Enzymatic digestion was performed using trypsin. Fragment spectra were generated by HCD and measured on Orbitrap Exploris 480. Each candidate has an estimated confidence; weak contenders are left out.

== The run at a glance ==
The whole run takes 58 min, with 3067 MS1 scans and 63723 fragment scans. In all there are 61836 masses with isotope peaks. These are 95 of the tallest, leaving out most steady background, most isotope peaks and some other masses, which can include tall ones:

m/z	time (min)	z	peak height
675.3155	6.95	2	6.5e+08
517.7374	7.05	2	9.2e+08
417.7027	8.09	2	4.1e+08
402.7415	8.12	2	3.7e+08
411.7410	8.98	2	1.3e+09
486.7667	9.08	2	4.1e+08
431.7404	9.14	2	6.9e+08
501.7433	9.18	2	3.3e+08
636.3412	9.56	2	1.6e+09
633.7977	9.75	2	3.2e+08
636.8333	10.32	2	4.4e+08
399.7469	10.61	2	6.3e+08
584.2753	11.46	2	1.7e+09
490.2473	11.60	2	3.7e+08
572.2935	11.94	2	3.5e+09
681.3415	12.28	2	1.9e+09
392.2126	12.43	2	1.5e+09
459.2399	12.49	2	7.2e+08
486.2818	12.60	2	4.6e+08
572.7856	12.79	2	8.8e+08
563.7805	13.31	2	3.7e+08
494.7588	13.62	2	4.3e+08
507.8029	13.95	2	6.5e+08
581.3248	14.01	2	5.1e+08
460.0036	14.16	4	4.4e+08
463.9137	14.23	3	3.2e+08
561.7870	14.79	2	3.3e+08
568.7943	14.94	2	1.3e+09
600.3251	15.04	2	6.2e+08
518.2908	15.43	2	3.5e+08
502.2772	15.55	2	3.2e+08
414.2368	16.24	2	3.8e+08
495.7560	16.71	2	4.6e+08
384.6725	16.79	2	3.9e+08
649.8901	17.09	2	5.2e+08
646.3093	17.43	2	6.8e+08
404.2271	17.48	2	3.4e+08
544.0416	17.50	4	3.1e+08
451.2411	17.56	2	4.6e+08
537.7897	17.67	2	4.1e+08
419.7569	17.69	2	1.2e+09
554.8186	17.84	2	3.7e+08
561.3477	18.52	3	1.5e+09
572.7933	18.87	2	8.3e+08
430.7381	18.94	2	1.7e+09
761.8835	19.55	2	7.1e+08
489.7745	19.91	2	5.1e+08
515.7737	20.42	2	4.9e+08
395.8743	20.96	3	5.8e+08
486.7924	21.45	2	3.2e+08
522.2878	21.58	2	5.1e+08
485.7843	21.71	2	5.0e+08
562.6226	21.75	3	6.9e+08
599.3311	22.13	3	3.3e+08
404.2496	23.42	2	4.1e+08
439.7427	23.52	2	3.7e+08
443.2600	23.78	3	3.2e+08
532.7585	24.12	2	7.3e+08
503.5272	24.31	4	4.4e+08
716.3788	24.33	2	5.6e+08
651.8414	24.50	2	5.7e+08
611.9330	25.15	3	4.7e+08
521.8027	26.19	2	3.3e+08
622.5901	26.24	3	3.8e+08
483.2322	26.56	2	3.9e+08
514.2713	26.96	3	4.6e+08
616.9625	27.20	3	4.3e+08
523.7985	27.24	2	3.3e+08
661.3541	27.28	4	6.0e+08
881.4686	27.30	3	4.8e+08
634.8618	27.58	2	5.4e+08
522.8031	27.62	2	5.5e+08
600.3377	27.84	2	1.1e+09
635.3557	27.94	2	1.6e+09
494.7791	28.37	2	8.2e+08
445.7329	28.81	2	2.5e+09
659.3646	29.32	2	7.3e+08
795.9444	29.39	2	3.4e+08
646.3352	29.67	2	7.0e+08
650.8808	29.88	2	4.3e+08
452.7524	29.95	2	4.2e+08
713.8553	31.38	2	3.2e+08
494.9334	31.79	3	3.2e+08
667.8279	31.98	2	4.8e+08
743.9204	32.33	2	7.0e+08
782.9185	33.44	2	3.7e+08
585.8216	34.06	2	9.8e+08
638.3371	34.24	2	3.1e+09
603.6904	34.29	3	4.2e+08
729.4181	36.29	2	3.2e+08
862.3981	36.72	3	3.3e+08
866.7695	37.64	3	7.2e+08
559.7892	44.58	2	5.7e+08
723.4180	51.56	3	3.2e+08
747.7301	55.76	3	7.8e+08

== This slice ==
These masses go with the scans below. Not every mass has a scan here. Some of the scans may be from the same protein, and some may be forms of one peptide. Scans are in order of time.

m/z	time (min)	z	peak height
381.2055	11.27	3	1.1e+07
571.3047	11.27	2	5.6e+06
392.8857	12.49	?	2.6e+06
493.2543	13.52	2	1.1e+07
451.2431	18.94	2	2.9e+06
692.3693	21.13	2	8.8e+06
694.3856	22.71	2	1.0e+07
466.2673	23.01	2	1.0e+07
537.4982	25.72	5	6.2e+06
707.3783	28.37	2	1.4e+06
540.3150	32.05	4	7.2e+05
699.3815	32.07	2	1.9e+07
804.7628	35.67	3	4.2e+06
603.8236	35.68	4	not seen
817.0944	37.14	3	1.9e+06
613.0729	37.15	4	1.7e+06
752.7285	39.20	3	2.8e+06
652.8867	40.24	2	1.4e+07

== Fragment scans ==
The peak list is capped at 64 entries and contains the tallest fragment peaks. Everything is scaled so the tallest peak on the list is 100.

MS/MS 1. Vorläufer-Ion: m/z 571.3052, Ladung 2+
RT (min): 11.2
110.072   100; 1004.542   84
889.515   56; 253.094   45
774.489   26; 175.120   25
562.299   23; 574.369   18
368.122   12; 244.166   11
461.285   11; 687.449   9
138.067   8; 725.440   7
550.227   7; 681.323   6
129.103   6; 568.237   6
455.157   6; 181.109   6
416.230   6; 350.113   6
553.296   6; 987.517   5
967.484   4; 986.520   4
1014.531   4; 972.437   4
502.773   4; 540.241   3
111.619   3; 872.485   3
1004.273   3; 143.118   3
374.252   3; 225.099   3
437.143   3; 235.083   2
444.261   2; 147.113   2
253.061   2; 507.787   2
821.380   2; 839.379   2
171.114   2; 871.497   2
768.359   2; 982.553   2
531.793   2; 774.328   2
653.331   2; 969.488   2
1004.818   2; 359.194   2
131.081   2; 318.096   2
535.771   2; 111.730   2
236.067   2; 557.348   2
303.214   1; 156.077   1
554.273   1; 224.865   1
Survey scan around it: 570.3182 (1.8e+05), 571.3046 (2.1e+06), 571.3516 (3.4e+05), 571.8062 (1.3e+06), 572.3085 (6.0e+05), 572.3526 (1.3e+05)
Assignments: 175.120 (y1), 303.214 (y2), 374.252 (y3), 461.285 (y4), 574.369 (y5), 687.449 (y6), 774.489 (y7), 889.515 (y8), 1004.542 (y9), 502.773 (y9^2), 253.094 (b2), 368.122 (b3), 455.157 (b4), 568.237 (b5), 681.323 (b6), 768.359 (b7), 967.484 (b9), 444.261 (y4-17), 557.348 (y5-17), 871.497 (y8-18), 872.485 (y8-17), 986.520 (y9-18), 987.517 (y9-17), 235.083 (b2-18), 350.113 (b3-18), 437.143 (b4-18), 550.227 (b5-18), 821.380 (b8-18), 225.099 (a2), 540.241 (a5), 653.331 (a6), 562.299 (precursor-18^2), 318.096 (int DDS), 110.072 (immonium H)
Matches:
1. HDDSLLSAKR | almost certain, 99%

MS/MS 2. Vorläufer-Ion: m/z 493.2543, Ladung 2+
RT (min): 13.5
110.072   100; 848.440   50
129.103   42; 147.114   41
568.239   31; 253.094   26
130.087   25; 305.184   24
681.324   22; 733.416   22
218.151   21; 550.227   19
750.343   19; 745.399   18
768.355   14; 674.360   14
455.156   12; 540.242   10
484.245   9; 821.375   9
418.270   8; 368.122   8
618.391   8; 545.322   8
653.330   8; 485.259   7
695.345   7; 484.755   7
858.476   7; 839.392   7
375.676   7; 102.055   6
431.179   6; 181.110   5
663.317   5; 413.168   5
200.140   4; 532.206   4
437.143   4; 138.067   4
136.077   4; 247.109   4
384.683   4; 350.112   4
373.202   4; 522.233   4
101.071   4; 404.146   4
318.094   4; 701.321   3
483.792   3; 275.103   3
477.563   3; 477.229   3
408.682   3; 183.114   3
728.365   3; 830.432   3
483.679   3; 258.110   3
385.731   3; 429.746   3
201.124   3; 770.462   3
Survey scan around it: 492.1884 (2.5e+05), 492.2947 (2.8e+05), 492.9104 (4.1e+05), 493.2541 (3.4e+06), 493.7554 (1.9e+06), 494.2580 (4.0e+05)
Relative to scan 1, the neutral mass is about 156.10 Da lighter. Shared peaks include scan 1's b2, b3, b4, b5, b6 and b7. Shifted by that mass: that scan's y2 to 147.114 (y1 here), y3 to 218.151 (y2 here), y4 to 305.184 (y3 here), y5 to 418.270 (y4 here), y7 to 618.391 (y6 here).
Assignments: 147.114 (y1), 218.151 (y2), 305.184 (y3), 418.270 (y4), 618.391 (y6), 733.416 (y7), 848.440 (y8), 253.094 (b2), 368.122 (b3), 455.156 (b4), 568.239 (b5), 681.324 (b6), 768.355 (b7), 384.683 (b7^2), 839.392 (b8), 129.103 (y1-18), 130.087 (y1-17), 200.140 (y2-18), 201.124 (y2-17), 830.432 (y8-18), 350.112 (b3-18), 437.143 (b4-18), 550.227 (b5-18), 663.317 (b6-18), 750.343 (b7-18), 375.676 (b7-18^2), 821.375 (b8-18), 540.242 (a5), 653.330 (a6), 484.245 (precursor-18^2), 318.094 (int DDS), 431.179 (int DDSL), 110.072 (immonium H)
Matches:
1. HDDSLLSAK | almost certain, 99%

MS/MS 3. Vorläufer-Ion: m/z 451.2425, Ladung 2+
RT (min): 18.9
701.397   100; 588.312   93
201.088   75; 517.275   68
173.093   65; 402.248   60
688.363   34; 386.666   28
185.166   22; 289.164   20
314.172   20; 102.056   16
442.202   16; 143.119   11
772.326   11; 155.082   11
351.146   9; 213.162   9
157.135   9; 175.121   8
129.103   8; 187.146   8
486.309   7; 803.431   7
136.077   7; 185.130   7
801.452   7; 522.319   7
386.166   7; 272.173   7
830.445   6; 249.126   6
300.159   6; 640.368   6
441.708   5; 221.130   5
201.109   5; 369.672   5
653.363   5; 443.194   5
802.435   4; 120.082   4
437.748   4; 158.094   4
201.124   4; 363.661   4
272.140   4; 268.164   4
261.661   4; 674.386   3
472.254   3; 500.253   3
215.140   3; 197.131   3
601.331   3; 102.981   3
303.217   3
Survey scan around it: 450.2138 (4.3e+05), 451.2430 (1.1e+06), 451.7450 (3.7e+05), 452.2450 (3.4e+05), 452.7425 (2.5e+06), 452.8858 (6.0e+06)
Assignments: 175.121 (y1), 289.164 (y3), 402.248 (y4), 517.275 (y5), 588.312 (y6), 701.397 (y7), 830.445 (y8), 201.088 (b2), 314.172 (b3), 158.094 (y1-17), 272.140 (y3-17), 500.253 (y5-17), 173.093 (a2), 157.135 (int LA-28), 185.130 (int LA), 300.159 (int LAD), 102.056 (immonium E)
Matches:
1. AELADLGGR | almost certain, 99%

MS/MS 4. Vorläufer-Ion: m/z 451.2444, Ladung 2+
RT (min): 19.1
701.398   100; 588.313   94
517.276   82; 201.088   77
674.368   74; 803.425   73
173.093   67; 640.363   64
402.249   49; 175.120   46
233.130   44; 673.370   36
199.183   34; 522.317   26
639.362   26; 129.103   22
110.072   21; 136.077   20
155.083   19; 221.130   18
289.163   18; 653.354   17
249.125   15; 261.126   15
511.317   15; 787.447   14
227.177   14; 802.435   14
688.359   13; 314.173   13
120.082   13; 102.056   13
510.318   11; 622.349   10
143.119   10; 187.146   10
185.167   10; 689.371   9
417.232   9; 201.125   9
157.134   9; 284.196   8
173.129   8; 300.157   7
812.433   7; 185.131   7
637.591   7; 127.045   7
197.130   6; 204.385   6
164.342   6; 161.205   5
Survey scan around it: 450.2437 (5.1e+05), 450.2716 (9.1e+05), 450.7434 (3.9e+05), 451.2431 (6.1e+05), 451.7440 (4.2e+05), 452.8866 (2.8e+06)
The same precursor as scan 3 and at about the same time. Recurring here: scan 3's b2, b3, y1, y3, y4, y5, y6 and y7.
Assignments: 175.120 (y1), 289.163 (y3), 402.249 (y4), 517.276 (y5), 588.313 (y6), 701.398 (y7), 201.088 (b2), 314.173 (b3), 812.433 (y8-18), 173.093 (a2), 157.134 (int LA-28), 185.131 (int LA), 300.157 (int LAD), 102.056 (immonium E)
Matches:
1. AELADLGGR | almost certain, 99%

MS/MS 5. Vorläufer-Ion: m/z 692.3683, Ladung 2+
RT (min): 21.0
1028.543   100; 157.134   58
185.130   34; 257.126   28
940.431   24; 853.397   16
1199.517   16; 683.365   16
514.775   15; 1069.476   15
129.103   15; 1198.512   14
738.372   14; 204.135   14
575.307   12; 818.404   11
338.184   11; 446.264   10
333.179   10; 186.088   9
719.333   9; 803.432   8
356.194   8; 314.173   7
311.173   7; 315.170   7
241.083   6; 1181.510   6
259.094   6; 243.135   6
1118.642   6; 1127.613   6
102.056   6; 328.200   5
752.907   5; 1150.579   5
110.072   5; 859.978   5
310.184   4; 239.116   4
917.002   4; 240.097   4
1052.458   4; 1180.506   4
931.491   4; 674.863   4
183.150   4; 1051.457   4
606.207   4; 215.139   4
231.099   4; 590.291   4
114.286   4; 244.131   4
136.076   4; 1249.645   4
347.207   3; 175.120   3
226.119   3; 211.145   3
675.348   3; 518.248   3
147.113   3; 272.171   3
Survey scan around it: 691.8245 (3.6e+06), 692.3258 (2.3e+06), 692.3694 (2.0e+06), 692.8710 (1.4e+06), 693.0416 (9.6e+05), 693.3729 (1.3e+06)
Assignments: 175.120 (y1), 347.207 (y3), 590.291 (y5), 719.333 (y6), 818.404 (y7), 931.491 (y8), 1028.543 (y9), 514.775 (y9^2), 1127.613 (y10), 186.088 (b2), 257.126 (b3), 356.194 (b4), 239.116 (b3-18), 240.097 (b3-17), 338.184 (b4-18), 328.200 (a4), 683.365 (precursor-18^2), 102.056 (immonium E)
Matches:
1. QGAVPLVEQDATR | almost certain, 99%
Likely co-fragmented peptide: ALEESNYELEGK/2 at m/z 691.33, with 147.113 (y1), 185.130 (b2), 204.135 (y2), 314.173 (b3), 333.179 (y3), 446.264 (y4), 575.307 (y5), 738.372 (y6)

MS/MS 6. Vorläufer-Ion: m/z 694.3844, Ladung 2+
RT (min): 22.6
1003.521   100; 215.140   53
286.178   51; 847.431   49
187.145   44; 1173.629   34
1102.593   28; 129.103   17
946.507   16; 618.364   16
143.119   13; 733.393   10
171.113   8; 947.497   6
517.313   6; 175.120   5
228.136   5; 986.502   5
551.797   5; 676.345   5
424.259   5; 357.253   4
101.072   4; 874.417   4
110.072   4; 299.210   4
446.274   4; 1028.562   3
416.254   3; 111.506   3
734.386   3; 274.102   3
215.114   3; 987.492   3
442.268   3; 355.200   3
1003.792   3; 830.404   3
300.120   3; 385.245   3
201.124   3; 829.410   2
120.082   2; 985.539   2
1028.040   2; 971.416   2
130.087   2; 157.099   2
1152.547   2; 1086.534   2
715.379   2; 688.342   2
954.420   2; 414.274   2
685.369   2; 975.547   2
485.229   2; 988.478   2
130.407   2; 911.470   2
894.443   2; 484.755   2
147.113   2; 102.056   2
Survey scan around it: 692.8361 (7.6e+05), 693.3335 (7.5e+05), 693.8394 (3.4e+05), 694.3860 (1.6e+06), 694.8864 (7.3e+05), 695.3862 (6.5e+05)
Assignments: 175.120 (y1), 446.274 (y4), 517.313 (y5), 618.364 (y6), 733.393 (y7), 847.431 (y8), 946.507 (y9), 1003.521 (y10), 1102.593 (y11), 551.797 (y11^2), 1173.629 (y12), 215.140 (b2), 286.178 (b3), 385.245 (b4), 442.268 (b5), 715.379 (y7-18), 830.404 (y8-17), 986.502 (y10-17), 424.259 (b5-18), 187.145 (a2), 357.253 (a4), 414.274 (a5), 129.103 (int VG-28), 143.119 (int AV-28), 157.099 (int VG), 171.113 (int AV), 228.136 (int AVG)
Matches:
1. TLAVGVNDTAGTIR | almost certain, 99%

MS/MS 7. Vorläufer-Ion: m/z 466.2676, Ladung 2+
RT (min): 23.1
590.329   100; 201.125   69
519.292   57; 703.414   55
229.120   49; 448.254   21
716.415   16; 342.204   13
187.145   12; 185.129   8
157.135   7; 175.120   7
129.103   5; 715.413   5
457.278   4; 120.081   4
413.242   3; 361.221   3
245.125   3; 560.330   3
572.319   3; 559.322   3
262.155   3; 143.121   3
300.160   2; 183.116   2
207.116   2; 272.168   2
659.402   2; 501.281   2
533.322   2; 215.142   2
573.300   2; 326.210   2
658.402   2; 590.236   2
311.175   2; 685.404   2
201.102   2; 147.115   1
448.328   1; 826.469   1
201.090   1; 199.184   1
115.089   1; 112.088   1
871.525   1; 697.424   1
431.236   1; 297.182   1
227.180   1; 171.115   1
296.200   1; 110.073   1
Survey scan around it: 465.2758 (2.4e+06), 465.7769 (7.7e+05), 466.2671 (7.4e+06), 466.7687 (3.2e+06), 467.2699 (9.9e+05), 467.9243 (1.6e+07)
Assignments: 175.120 (y1), 262.155 (y2), 361.221 (y3), 448.254 (y4), 519.292 (y5), 590.329 (y6), 703.414 (y7), 229.120 (b2), 342.204 (b3), 413.242 (b4), 245.125 (y2-17), 501.281 (y5-18), 572.319 (y6-18), 573.300 (y6-17), 685.404 (y7-18), 201.125 (a2), 157.135 (int LA-28), 185.129 (int LA), 112.088 (immonium R-17)
Matches:
1. DLLAASVSR | almost certain, 99%

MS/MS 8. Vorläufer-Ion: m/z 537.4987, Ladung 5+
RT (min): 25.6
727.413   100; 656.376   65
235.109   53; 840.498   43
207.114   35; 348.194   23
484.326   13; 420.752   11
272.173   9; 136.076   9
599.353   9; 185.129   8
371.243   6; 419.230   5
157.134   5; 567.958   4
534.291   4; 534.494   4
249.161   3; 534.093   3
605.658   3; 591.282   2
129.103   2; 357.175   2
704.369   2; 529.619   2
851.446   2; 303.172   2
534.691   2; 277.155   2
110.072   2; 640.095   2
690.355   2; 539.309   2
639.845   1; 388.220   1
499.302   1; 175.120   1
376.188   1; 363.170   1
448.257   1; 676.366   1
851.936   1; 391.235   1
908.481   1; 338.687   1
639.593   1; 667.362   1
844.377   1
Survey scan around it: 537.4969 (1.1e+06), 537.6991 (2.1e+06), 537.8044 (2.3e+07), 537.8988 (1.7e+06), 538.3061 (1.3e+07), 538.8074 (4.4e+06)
Assignments: 175.120 (y1), 539.309 (y4), 676.366 (y5), 338.687 (y5^2), 388.220 (y6^2), 529.619 (y13^3), 851.446 (y14^2), 567.958 (y14^3), 605.658 (y15^3), 534.093 (precursor-17^5), 110.072 (immonium H), 534.291 (precursor-17^5 M+1), 534.494 (precursor-17^5 M+2), 534.691 (precursor-17^5 M+3)
Matches:
1. KIDKAEALIDWTRPAAEVHNHIR | highly likely, 90%
Likely co-fragmented peptide: AYIAGDIVPR/2 at m/z 537.81, with 235.109 (b2), 272.173 (y2), 348.194 (b3), 371.243 (y3), 419.230 (b4), 484.326 (y4), 591.282 (b6), 599.353 (y5), 656.376 (y6), 704.369 (b7), 727.413 (y7), 840.498 (y8)

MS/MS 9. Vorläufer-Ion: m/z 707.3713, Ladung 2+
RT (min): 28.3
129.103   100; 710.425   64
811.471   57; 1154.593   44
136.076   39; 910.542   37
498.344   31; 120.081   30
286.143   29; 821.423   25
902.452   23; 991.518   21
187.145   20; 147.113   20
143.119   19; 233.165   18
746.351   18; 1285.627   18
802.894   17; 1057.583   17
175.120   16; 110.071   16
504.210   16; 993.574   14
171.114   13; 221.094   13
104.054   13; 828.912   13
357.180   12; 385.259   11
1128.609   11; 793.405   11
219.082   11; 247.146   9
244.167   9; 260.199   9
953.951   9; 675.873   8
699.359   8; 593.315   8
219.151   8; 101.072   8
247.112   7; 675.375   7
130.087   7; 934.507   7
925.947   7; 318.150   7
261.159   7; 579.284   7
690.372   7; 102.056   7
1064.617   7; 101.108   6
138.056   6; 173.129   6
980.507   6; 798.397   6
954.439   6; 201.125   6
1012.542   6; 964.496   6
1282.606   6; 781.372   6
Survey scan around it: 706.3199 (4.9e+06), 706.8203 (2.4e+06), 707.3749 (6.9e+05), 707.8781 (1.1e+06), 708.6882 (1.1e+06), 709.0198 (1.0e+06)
Assignments: 175.120 (y1), 385.259 (y3), 498.344 (y4), 710.425 (y6), 811.471 (y7), 910.542 (y8), 1057.583 (y9), 1128.609 (y10), 286.143 (b3), 357.180 (b4), 504.210 (b5), 993.574 (y9-64), 1064.617 (y10-64), 675.375 (precursor-64^2), 318.150 (int VAM[+15.9949]), 104.054 (immonium M), 675.873 (precursor-64^2 M+1)
Matches:
1. ADVAM[+15.9949]VTPDLPLR | highly likely, 90%
Likely co-fragmented peptide: KMYGILEEQFR/2 at m/z 707.36, with 593.315 (b5), 821.423 (y6), 934.507 (y7), 1154.593 (y9), 1285.627 (y10)

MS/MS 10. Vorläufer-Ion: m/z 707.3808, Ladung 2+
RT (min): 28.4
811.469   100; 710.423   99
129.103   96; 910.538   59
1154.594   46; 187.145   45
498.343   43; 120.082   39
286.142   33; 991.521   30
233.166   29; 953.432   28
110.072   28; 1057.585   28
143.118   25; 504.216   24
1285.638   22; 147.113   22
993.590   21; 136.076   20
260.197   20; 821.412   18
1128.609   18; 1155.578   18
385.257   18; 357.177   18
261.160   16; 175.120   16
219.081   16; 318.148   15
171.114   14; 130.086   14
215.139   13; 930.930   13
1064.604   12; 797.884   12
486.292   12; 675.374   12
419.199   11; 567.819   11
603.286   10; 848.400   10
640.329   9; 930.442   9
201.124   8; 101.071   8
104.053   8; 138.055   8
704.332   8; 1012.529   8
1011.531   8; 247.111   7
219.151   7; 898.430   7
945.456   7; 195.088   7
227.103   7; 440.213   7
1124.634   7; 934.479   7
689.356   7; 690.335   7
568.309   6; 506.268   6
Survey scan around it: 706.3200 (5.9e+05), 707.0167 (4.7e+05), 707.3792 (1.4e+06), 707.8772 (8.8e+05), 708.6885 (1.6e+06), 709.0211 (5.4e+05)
Same precursor as scan 9 and at about the same time. Shared peaks include that scan's y1, y3, y4, y6, y7, y8, y9 and y10.
Assignments: 175.120 (y1), 385.257 (y3), 498.343 (y4), 710.423 (y6), 811.469 (y7), 910.538 (y8), 1057.585 (y9), 1128.609 (y10), 286.142 (b3), 357.177 (b4), 504.216 (b5), 603.286 (b6), 704.332 (b7), 440.213 (b5-64), 640.329 (b7-64), 675.374 (precursor-64^2), 318.148 (int VAM[+15.9949]), 419.199 (int AM[+15.9949]VT), 104.053 (immonium M)
Matches:
1. ADVAM[+15.9949]VTPDLPLR | almost certain, 99%

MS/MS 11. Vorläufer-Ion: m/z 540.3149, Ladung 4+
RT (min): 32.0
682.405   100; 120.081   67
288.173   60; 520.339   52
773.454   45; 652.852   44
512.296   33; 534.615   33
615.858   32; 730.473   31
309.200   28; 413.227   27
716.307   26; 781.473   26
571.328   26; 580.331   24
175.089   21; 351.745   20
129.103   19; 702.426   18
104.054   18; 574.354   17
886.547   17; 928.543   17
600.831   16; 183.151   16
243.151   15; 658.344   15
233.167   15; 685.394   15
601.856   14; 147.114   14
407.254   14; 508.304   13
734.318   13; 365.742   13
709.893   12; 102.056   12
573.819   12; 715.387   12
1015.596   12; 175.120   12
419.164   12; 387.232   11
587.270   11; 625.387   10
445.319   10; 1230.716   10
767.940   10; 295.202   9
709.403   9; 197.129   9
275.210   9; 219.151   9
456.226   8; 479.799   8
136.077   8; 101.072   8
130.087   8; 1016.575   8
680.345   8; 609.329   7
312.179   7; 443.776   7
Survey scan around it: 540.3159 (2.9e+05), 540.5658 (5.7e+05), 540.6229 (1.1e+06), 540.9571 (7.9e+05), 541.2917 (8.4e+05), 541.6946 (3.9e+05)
Assignments: 175.120 (y1), 312.179 (y2), 413.227 (y3), 512.296 (y4), 625.387 (y5), 682.405 (y6), 781.473 (y7), 928.543 (y8), 600.831 (y12^2), 658.344 (y13^2), 407.254 (b3), 520.339 (b4), 309.200 (b5^2), 730.473 (b6), 365.742 (b6^2), 479.799 (b8^2), 1015.596 (b9), 508.304 (b9^2), 580.331 (b11^2), 387.232 (b11^3), 1230.716 (b12), 615.858 (b12^2), 571.328 (b11-18^2), 120.081 (immonium F)
Matches:
1. IRHLPIIDGSGAFVGLVTHR | almost certain, 99%
Likely co-fragmented peptide: WLSAM[+15.9949]ELAQEGLKK/3 at m/z 540.62, with 147.114 (y1), 275.210 (y2), 445.319 (y4), 734.318 (b6), 773.454 (y7), 886.547 (y8)

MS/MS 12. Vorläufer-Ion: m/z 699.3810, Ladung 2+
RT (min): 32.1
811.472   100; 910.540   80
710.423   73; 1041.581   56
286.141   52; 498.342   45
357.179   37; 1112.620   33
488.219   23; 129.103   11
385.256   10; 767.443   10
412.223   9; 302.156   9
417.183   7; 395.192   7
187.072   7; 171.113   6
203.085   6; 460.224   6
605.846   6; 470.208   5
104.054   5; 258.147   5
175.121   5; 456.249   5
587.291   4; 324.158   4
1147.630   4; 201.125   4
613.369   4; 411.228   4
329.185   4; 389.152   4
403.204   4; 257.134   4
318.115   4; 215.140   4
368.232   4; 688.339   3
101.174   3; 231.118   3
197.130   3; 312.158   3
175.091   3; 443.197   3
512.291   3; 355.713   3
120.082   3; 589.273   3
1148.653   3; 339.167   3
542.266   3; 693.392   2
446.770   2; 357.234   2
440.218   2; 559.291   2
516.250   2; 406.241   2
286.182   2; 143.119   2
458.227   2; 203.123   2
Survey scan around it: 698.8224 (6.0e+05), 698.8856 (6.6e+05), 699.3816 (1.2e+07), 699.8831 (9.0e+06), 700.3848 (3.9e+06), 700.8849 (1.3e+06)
Relative to scan 9, the neutral mass is about 15.98 Da lighter. Recurring here: scan 9's b3, b4, y1, y3, y4, y6, y7 and y8. Moved by the same mass: scan 9's b5 to 488.219, y9 to 1041.581, y10 to 1112.620.
Assignments: 175.121 (y1), 385.256 (y3), 498.342 (y4), 613.369 (y5), 710.423 (y6), 355.713 (y6^2), 811.472 (y7), 406.241 (y7^2), 910.540 (y8), 1041.581 (y9), 1112.620 (y10), 187.072 (b2), 286.141 (b3), 357.179 (b4), 488.219 (b5), 587.291 (b6), 688.339 (b7), 368.232 (y3-17), 693.392 (y6-17), 446.770 (y8-18^2), 512.291 (y9-18^2), 339.167 (b4-18), 470.208 (b5-18), 258.147 (a3), 329.185 (a4), 460.224 (a5), 559.291 (a6), 143.119 (int VA-28), 171.113 (int VA), 175.091 (int AM-28), 201.125 (int VT), 203.085 (int AM), 203.123 (int MV-28), 231.118 (int MV), 302.156 (int VAM), 403.204 (int AMVT), 417.183 (int DVAM), 104.054 (immonium M)
Matches:
1. ADVAMVTPDLPLR | almost certain, 99%

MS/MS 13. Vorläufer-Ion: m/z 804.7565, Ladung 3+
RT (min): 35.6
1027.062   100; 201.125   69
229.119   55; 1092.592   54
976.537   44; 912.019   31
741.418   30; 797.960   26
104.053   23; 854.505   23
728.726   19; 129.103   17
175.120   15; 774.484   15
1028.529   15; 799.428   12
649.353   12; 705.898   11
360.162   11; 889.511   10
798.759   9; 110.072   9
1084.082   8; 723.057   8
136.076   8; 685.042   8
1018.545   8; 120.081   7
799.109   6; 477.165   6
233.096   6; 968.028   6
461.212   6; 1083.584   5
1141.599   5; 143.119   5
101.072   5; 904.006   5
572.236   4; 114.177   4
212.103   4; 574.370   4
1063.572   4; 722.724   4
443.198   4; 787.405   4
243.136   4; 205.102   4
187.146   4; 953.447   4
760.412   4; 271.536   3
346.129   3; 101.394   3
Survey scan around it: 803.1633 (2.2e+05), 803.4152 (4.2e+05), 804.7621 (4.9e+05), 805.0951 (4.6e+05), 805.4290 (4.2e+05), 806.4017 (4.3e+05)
Against scan 1, this peptide measures about 1270.65 Da heavier. Shared peaks include that scan's y1, y5, y7 and y8.
Assignments: 175.120 (y1), 574.370 (y5), 774.484 (y7), 889.511 (y8), 1141.599 (y10), 649.353 (y11^2), 705.898 (y12^2), 741.418 (y13^2), 797.960 (y14^2), 854.505 (y15^2), 912.019 (y16^2), 976.537 (y17^2), 1027.062 (y18^2), 685.042 (y18^3), 1092.592 (y19^2), 728.726 (y19^3), 229.119 (b2), 360.162 (b3), 461.212 (b4), 968.028 (y17-17^2), 1018.545 (y18-17^2), 1083.584 (y19-18^2), 1084.082 (y19-17^2), 443.198 (b4-18), 572.236 (b5-18), 201.125 (a2), 798.759 (precursor-18^3), 205.102 (int MT-28), 233.096 (int MT), 346.129 (int TED), 477.165 (int MTED), 104.053 (immonium M), 110.072 (immonium H)
Matches:
1. DLMTEDLIALRHDDSLLSAKR | highly likely, 90%

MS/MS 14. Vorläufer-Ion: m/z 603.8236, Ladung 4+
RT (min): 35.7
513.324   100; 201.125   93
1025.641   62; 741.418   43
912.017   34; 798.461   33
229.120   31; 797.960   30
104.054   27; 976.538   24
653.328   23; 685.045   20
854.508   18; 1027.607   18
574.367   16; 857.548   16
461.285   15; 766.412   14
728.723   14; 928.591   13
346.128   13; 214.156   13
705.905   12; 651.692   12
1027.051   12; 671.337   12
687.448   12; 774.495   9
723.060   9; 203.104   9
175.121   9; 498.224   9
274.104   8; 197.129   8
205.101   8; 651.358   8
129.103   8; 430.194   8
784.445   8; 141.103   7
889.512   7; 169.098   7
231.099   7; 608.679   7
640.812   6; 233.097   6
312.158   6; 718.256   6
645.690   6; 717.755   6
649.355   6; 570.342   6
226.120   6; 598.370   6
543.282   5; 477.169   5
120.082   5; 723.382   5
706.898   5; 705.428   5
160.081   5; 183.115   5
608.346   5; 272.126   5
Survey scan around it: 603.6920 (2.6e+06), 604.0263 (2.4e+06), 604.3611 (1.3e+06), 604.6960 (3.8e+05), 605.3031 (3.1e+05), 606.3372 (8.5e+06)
The same neutral mass as scan 13, at another charge and at about the same time. Recurring here: that scan's y13^2, y14^2, y15^2, y16^2, y17^2, y18^2, y18^3 and y19^3.
Assignments: 175.121 (y1), 461.285 (y4), 574.367 (y5), 687.448 (y6), 774.495 (y7), 889.512 (y8), 649.355 (y11^2), 705.905 (y12^2), 741.418 (y13^2), 797.960 (y14^2), 854.508 (y15^2), 912.017 (y16^2), 608.346 (y16^3), 976.538 (y17^2), 651.358 (y17^3), 1027.051 (y18^2), 685.045 (y18^3), 728.723 (y19^3), 766.412 (y20^3), 229.120 (b2), 201.125 (a2), 203.104 (int TE-28), 205.101 (int MT-28), 231.099 (int TE), 233.097 (int MT), 346.128 (int TED), 477.169 (int MTED), 104.054 (immonium M), 608.679 (y16^3 M+1), 651.692 (y17^3 M+1), 798.461 (y14^2 M+1)
Matches:
1. DLMTEDLIALRHDDSLLSAKR | almost certain, 99%
Likely co-fragmented peptide: QLSADVGIPAGLIELGKK/3 at m/z 603.69, with 671.337 (b7), 857.548 (y8), 928.591 (y9), 1025.641 (y10)

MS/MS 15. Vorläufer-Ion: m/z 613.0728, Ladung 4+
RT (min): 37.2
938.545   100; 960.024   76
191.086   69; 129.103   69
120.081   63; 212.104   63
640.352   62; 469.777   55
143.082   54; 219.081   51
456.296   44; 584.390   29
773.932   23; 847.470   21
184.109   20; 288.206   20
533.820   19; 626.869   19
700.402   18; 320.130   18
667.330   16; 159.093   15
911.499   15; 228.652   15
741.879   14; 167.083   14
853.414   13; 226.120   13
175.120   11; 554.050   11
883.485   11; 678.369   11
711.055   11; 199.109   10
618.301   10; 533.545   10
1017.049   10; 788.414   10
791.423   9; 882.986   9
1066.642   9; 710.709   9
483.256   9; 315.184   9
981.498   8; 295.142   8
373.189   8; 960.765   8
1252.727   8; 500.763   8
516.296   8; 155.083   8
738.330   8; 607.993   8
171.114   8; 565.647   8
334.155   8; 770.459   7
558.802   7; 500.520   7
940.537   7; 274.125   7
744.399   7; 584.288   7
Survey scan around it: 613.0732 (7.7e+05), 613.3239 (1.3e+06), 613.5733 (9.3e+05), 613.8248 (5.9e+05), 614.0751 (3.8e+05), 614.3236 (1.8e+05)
Assignments: 175.120 (y1), 288.206 (y2), 456.296 (y4), 228.652 (y4^2), 584.390 (y5), 770.459 (y7), 938.545 (y9), 469.777 (y9^2), 1066.642 (y10), 533.820 (y10^2), 1252.727 (y11), 626.869 (y11^2), 700.402 (y12^2), 773.932 (y13^2), 516.296 (y13^3), 847.470 (y14^2), 882.986 (y15^2), 911.499 (y16^2), 607.993 (y16^3), 960.024 (y17^2), 640.352 (y17^3), 1017.049 (y18^2), 678.369 (y18^3), 710.709 (y19^3), 744.399 (y20^3), 219.081 (b2), 320.130 (b3), 738.330 (b8-18), 191.086 (a2), 143.082 (int AA), 155.083 (int PG), 171.114 (int TP-28), 184.109 (int PN-28), 199.109 (int TP), 212.104 (int PN), 226.120 (int PGA), 315.184 (int WK), 334.155 (int FW), 373.189 (int PGAF), 483.256 (int PAADK), 584.288 (int PNPGAF), 667.330 (int PGAFFF), 120.081 (immonium F), 159.093 (immonium W), 883.485 (y15^2 M+1)
Matches:
1. SMTPNPGAFFFWKPAADKPALR | almost certain, 99%

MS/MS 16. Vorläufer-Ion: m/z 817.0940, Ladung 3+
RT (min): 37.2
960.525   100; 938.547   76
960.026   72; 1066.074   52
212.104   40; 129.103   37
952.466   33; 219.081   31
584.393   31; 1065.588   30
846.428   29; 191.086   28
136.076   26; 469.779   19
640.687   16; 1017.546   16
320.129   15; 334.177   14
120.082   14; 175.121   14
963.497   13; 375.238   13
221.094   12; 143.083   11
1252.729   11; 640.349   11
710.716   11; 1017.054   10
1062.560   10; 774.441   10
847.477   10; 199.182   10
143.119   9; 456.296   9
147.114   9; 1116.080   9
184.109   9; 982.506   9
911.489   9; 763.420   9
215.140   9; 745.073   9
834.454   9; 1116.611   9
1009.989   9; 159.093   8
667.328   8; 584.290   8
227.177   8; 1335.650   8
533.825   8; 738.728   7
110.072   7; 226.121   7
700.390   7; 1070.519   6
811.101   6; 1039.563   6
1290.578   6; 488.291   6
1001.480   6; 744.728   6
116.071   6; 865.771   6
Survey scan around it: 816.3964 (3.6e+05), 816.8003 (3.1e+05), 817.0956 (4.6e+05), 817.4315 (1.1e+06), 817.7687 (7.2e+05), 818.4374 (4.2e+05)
The same neutral mass as scan 15, at another charge and at about the same time. Recurring here: scan 15's y10^2, y11, y12^2, y14^2, y16^2, y17^2, y18^2 and y19^3.
Assignments: 175.121 (y1), 456.296 (y4), 584.393 (y5), 938.547 (y9), 469.779 (y9^2), 533.825 (y10^2), 1252.729 (y11), 700.390 (y12^2), 847.477 (y14^2), 911.489 (y16^2), 960.026 (y17^2), 1017.054 (y18^2), 1065.588 (y19^2), 710.716 (y19^3), 1116.080 (y20^2), 219.081 (b2), 320.129 (b3), 191.086 (a2), 811.101 (precursor-18^3), 226.121 (int PGA), 584.290 (int PNPGAF), 667.328 (int PGAFFF), 120.082 (immonium F), 159.093 (immonium W), 960.525 (y17^2 M+1)
Matches:
1. SMTPNPGAFFFWKPAADKPALR | almost certain, 99%

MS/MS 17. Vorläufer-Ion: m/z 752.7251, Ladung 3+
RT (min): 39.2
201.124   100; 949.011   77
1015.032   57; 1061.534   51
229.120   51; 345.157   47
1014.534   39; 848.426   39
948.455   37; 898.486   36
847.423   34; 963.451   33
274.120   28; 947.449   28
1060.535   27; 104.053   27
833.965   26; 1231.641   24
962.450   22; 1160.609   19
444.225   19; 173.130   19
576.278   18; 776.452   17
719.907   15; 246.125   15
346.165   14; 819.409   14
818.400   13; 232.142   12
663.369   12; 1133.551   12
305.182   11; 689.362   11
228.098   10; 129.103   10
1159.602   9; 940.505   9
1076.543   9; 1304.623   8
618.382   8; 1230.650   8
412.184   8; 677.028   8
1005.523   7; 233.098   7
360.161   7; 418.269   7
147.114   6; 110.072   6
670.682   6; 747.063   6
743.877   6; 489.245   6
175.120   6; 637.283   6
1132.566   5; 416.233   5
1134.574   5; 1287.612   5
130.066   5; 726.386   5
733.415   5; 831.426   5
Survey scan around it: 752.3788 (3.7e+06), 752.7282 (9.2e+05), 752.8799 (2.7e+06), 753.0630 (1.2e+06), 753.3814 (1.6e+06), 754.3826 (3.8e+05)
Against scan 13, the neutral mass is about 156.09 Da lighter. Recurring here: scan 13's b2 and b3. Moved by the same mass, divided by the ion's charge: that scan's y5 to 418.269 (y4 here), y7 to 618.382 (y6 here), y8 to 733.415 (y7 here), y13^2 to 663.369 (y12^2 here), y14^2 to 719.907 (y13^2 here).
Assignments: 147.114 (y1), 305.182 (y3), 418.269 (y4), 618.382 (y6), 733.415 (y7), 663.369 (y12^2), 719.907 (y13^2), 776.452 (y14^2), 833.965 (y15^2), 898.486 (y16^2), 949.011 (y17^2), 1014.534 (y18^2), 229.120 (b2), 360.161 (b3), 129.103 (y1-18), 940.505 (y17-17^2), 1005.523 (y18-18^2), 201.124 (a2), 233.098 (int MT), 104.053 (immonium M), 110.072 (immonium H), 1015.032 (y18^2 M+1)
Matches:
1. DLMTEDLIALRHDDSLLSAK | almost certain, 99%
Likely co-fragmented peptide: SWAVIEELSAADGR/2 at m/z 752.38, with 175.120 (y1), 232.142 (y2), 274.120 (b2), 345.157 (b3), 444.225 (b4), 489.245 (y5), 576.278 (y6), 689.362 (y7), 818.400 (y8), 947.449 (y9), 1060.535 (y10), 1159.602 (y11)

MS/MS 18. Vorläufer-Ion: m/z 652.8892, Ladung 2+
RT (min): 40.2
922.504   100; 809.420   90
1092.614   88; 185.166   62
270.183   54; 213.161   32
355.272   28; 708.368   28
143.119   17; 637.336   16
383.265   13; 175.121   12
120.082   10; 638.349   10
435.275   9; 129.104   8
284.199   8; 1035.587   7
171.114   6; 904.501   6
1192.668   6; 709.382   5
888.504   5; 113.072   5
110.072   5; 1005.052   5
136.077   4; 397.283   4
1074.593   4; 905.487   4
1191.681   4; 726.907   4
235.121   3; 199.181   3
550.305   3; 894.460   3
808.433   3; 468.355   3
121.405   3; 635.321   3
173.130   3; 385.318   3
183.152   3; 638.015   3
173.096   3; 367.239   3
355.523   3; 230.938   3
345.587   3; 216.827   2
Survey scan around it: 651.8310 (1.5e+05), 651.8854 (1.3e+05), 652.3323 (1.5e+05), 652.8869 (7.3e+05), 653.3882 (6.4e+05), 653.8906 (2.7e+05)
Assignments: 175.121 (y1), 435.275 (y3), 550.305 (y4), 637.336 (y5), 708.368 (y6), 809.420 (y7), 922.504 (y8), 1035.587 (y9), 1092.614 (y10), 1191.681 (y11), 213.161 (b2), 270.183 (b3), 383.265 (b4), 904.501 (y8-18), 905.487 (y8-17), 1074.593 (y10-18), 185.166 (a2), 355.272 (a4), 143.119 (int GI-28), 171.114 (int GI), 284.199 (int GIL), 120.082 (immonium F)
Matches:
1. LVGILTASDFIR | almost certain, 99%

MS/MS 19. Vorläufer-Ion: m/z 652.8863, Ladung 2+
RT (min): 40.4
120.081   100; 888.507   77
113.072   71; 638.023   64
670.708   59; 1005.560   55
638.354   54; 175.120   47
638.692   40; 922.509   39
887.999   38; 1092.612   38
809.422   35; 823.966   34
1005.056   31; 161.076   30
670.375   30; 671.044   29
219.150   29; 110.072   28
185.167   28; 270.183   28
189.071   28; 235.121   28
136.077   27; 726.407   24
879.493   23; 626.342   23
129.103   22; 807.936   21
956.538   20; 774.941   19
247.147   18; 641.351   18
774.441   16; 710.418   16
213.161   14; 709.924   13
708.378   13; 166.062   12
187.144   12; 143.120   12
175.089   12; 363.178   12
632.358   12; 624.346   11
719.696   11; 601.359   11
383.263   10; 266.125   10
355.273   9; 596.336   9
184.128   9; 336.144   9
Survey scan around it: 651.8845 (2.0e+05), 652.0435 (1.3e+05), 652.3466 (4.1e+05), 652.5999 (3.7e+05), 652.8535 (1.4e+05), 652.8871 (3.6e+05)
The same precursor as scan 18 and at about the same time. Shared peaks include scan 18's b2, b3, y1, y6, y7, y8 and y10.
Assignments: 175.120 (y1), 708.378 (y6), 809.422 (y7), 922.509 (y8), 1092.612 (y10), 213.161 (b2), 270.183 (b3), 185.167 (a2), 120.081 (immonium F)
Matches:
1. LVGILTASDFIR | almost certain, 99%

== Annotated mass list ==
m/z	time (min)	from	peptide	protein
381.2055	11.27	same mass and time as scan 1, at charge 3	HDDSLLSAKR	CBS domain-containing protein (A0A4P6HNI6)
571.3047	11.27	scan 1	HDDSLLSAKR	CBS domain-containing protein (A0A4P6HNI6)
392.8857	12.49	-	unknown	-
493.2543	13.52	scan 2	HDDSLLSAK	CBS domain-containing protein (A0A4P6HNI6)
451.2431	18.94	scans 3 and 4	AELADLGGR	fmt
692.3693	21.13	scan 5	QGAVPLVEQDATR	fmt
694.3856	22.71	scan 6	TLAVGVNDTAGTIR	fmt
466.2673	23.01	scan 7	DLLAASVSR	CBS domain-containing protein (A0A4P6HNI6)
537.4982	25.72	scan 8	KIDKAEALIDWTRPAAEVHNHIR	fmt
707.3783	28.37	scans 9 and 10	ADVAM[+15.9949]VTPDLPLR	CBS domain-containing protein (A0A4P6HNI6)
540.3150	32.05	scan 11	IRHLPIIDGSGAFVGLVTHR	CBS domain-containing protein (A0A4P6HNI6)
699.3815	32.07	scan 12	ADVAMVTPDLPLR	CBS domain-containing protein (A0A4P6HNI6)
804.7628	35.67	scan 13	DLMTEDLIALRHDDSLLSAKR	CBS domain-containing protein (A0A4P6HNI6)
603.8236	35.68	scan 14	DLMTEDLIALRHDDSLLSAKR	CBS domain-containing protein (A0A4P6HNI6)
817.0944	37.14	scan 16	SMTPNPGAFFFWKPAADKPALR	fmt
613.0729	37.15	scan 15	SMTPNPGAFFFWKPAADKPALR	fmt
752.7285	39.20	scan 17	DLMTEDLIALRHDDSLLSAK	CBS domain-containing protein (A0A4P6HNI6)
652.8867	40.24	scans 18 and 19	LVGILTASDFIR	CBS domain-containing protein (A0A4P6HNI6)

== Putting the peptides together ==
- Scans 1, 2, 7, 9, 10, 11, 12, 13, 14, 17, 18 and 19: 8 peptides of CBS domain-containing protein (C3Y92_10330, A0A4P6HNI6, Solidesulfovibrio carbinolicus). These scans cover residues 6-26, 33-61, 85-97 and 119-130 of its 152 residues.
- Scans 3, 4, 5, 6, 8, 15 and 16: 5 peptides of Methionyl-tRNA formyltransferase (fmt, A0A4P6HL01, Solidesulfovibrio carbinolicus). These scans cover residues 148-170, 181-193 and 199-243 of its 320 residues.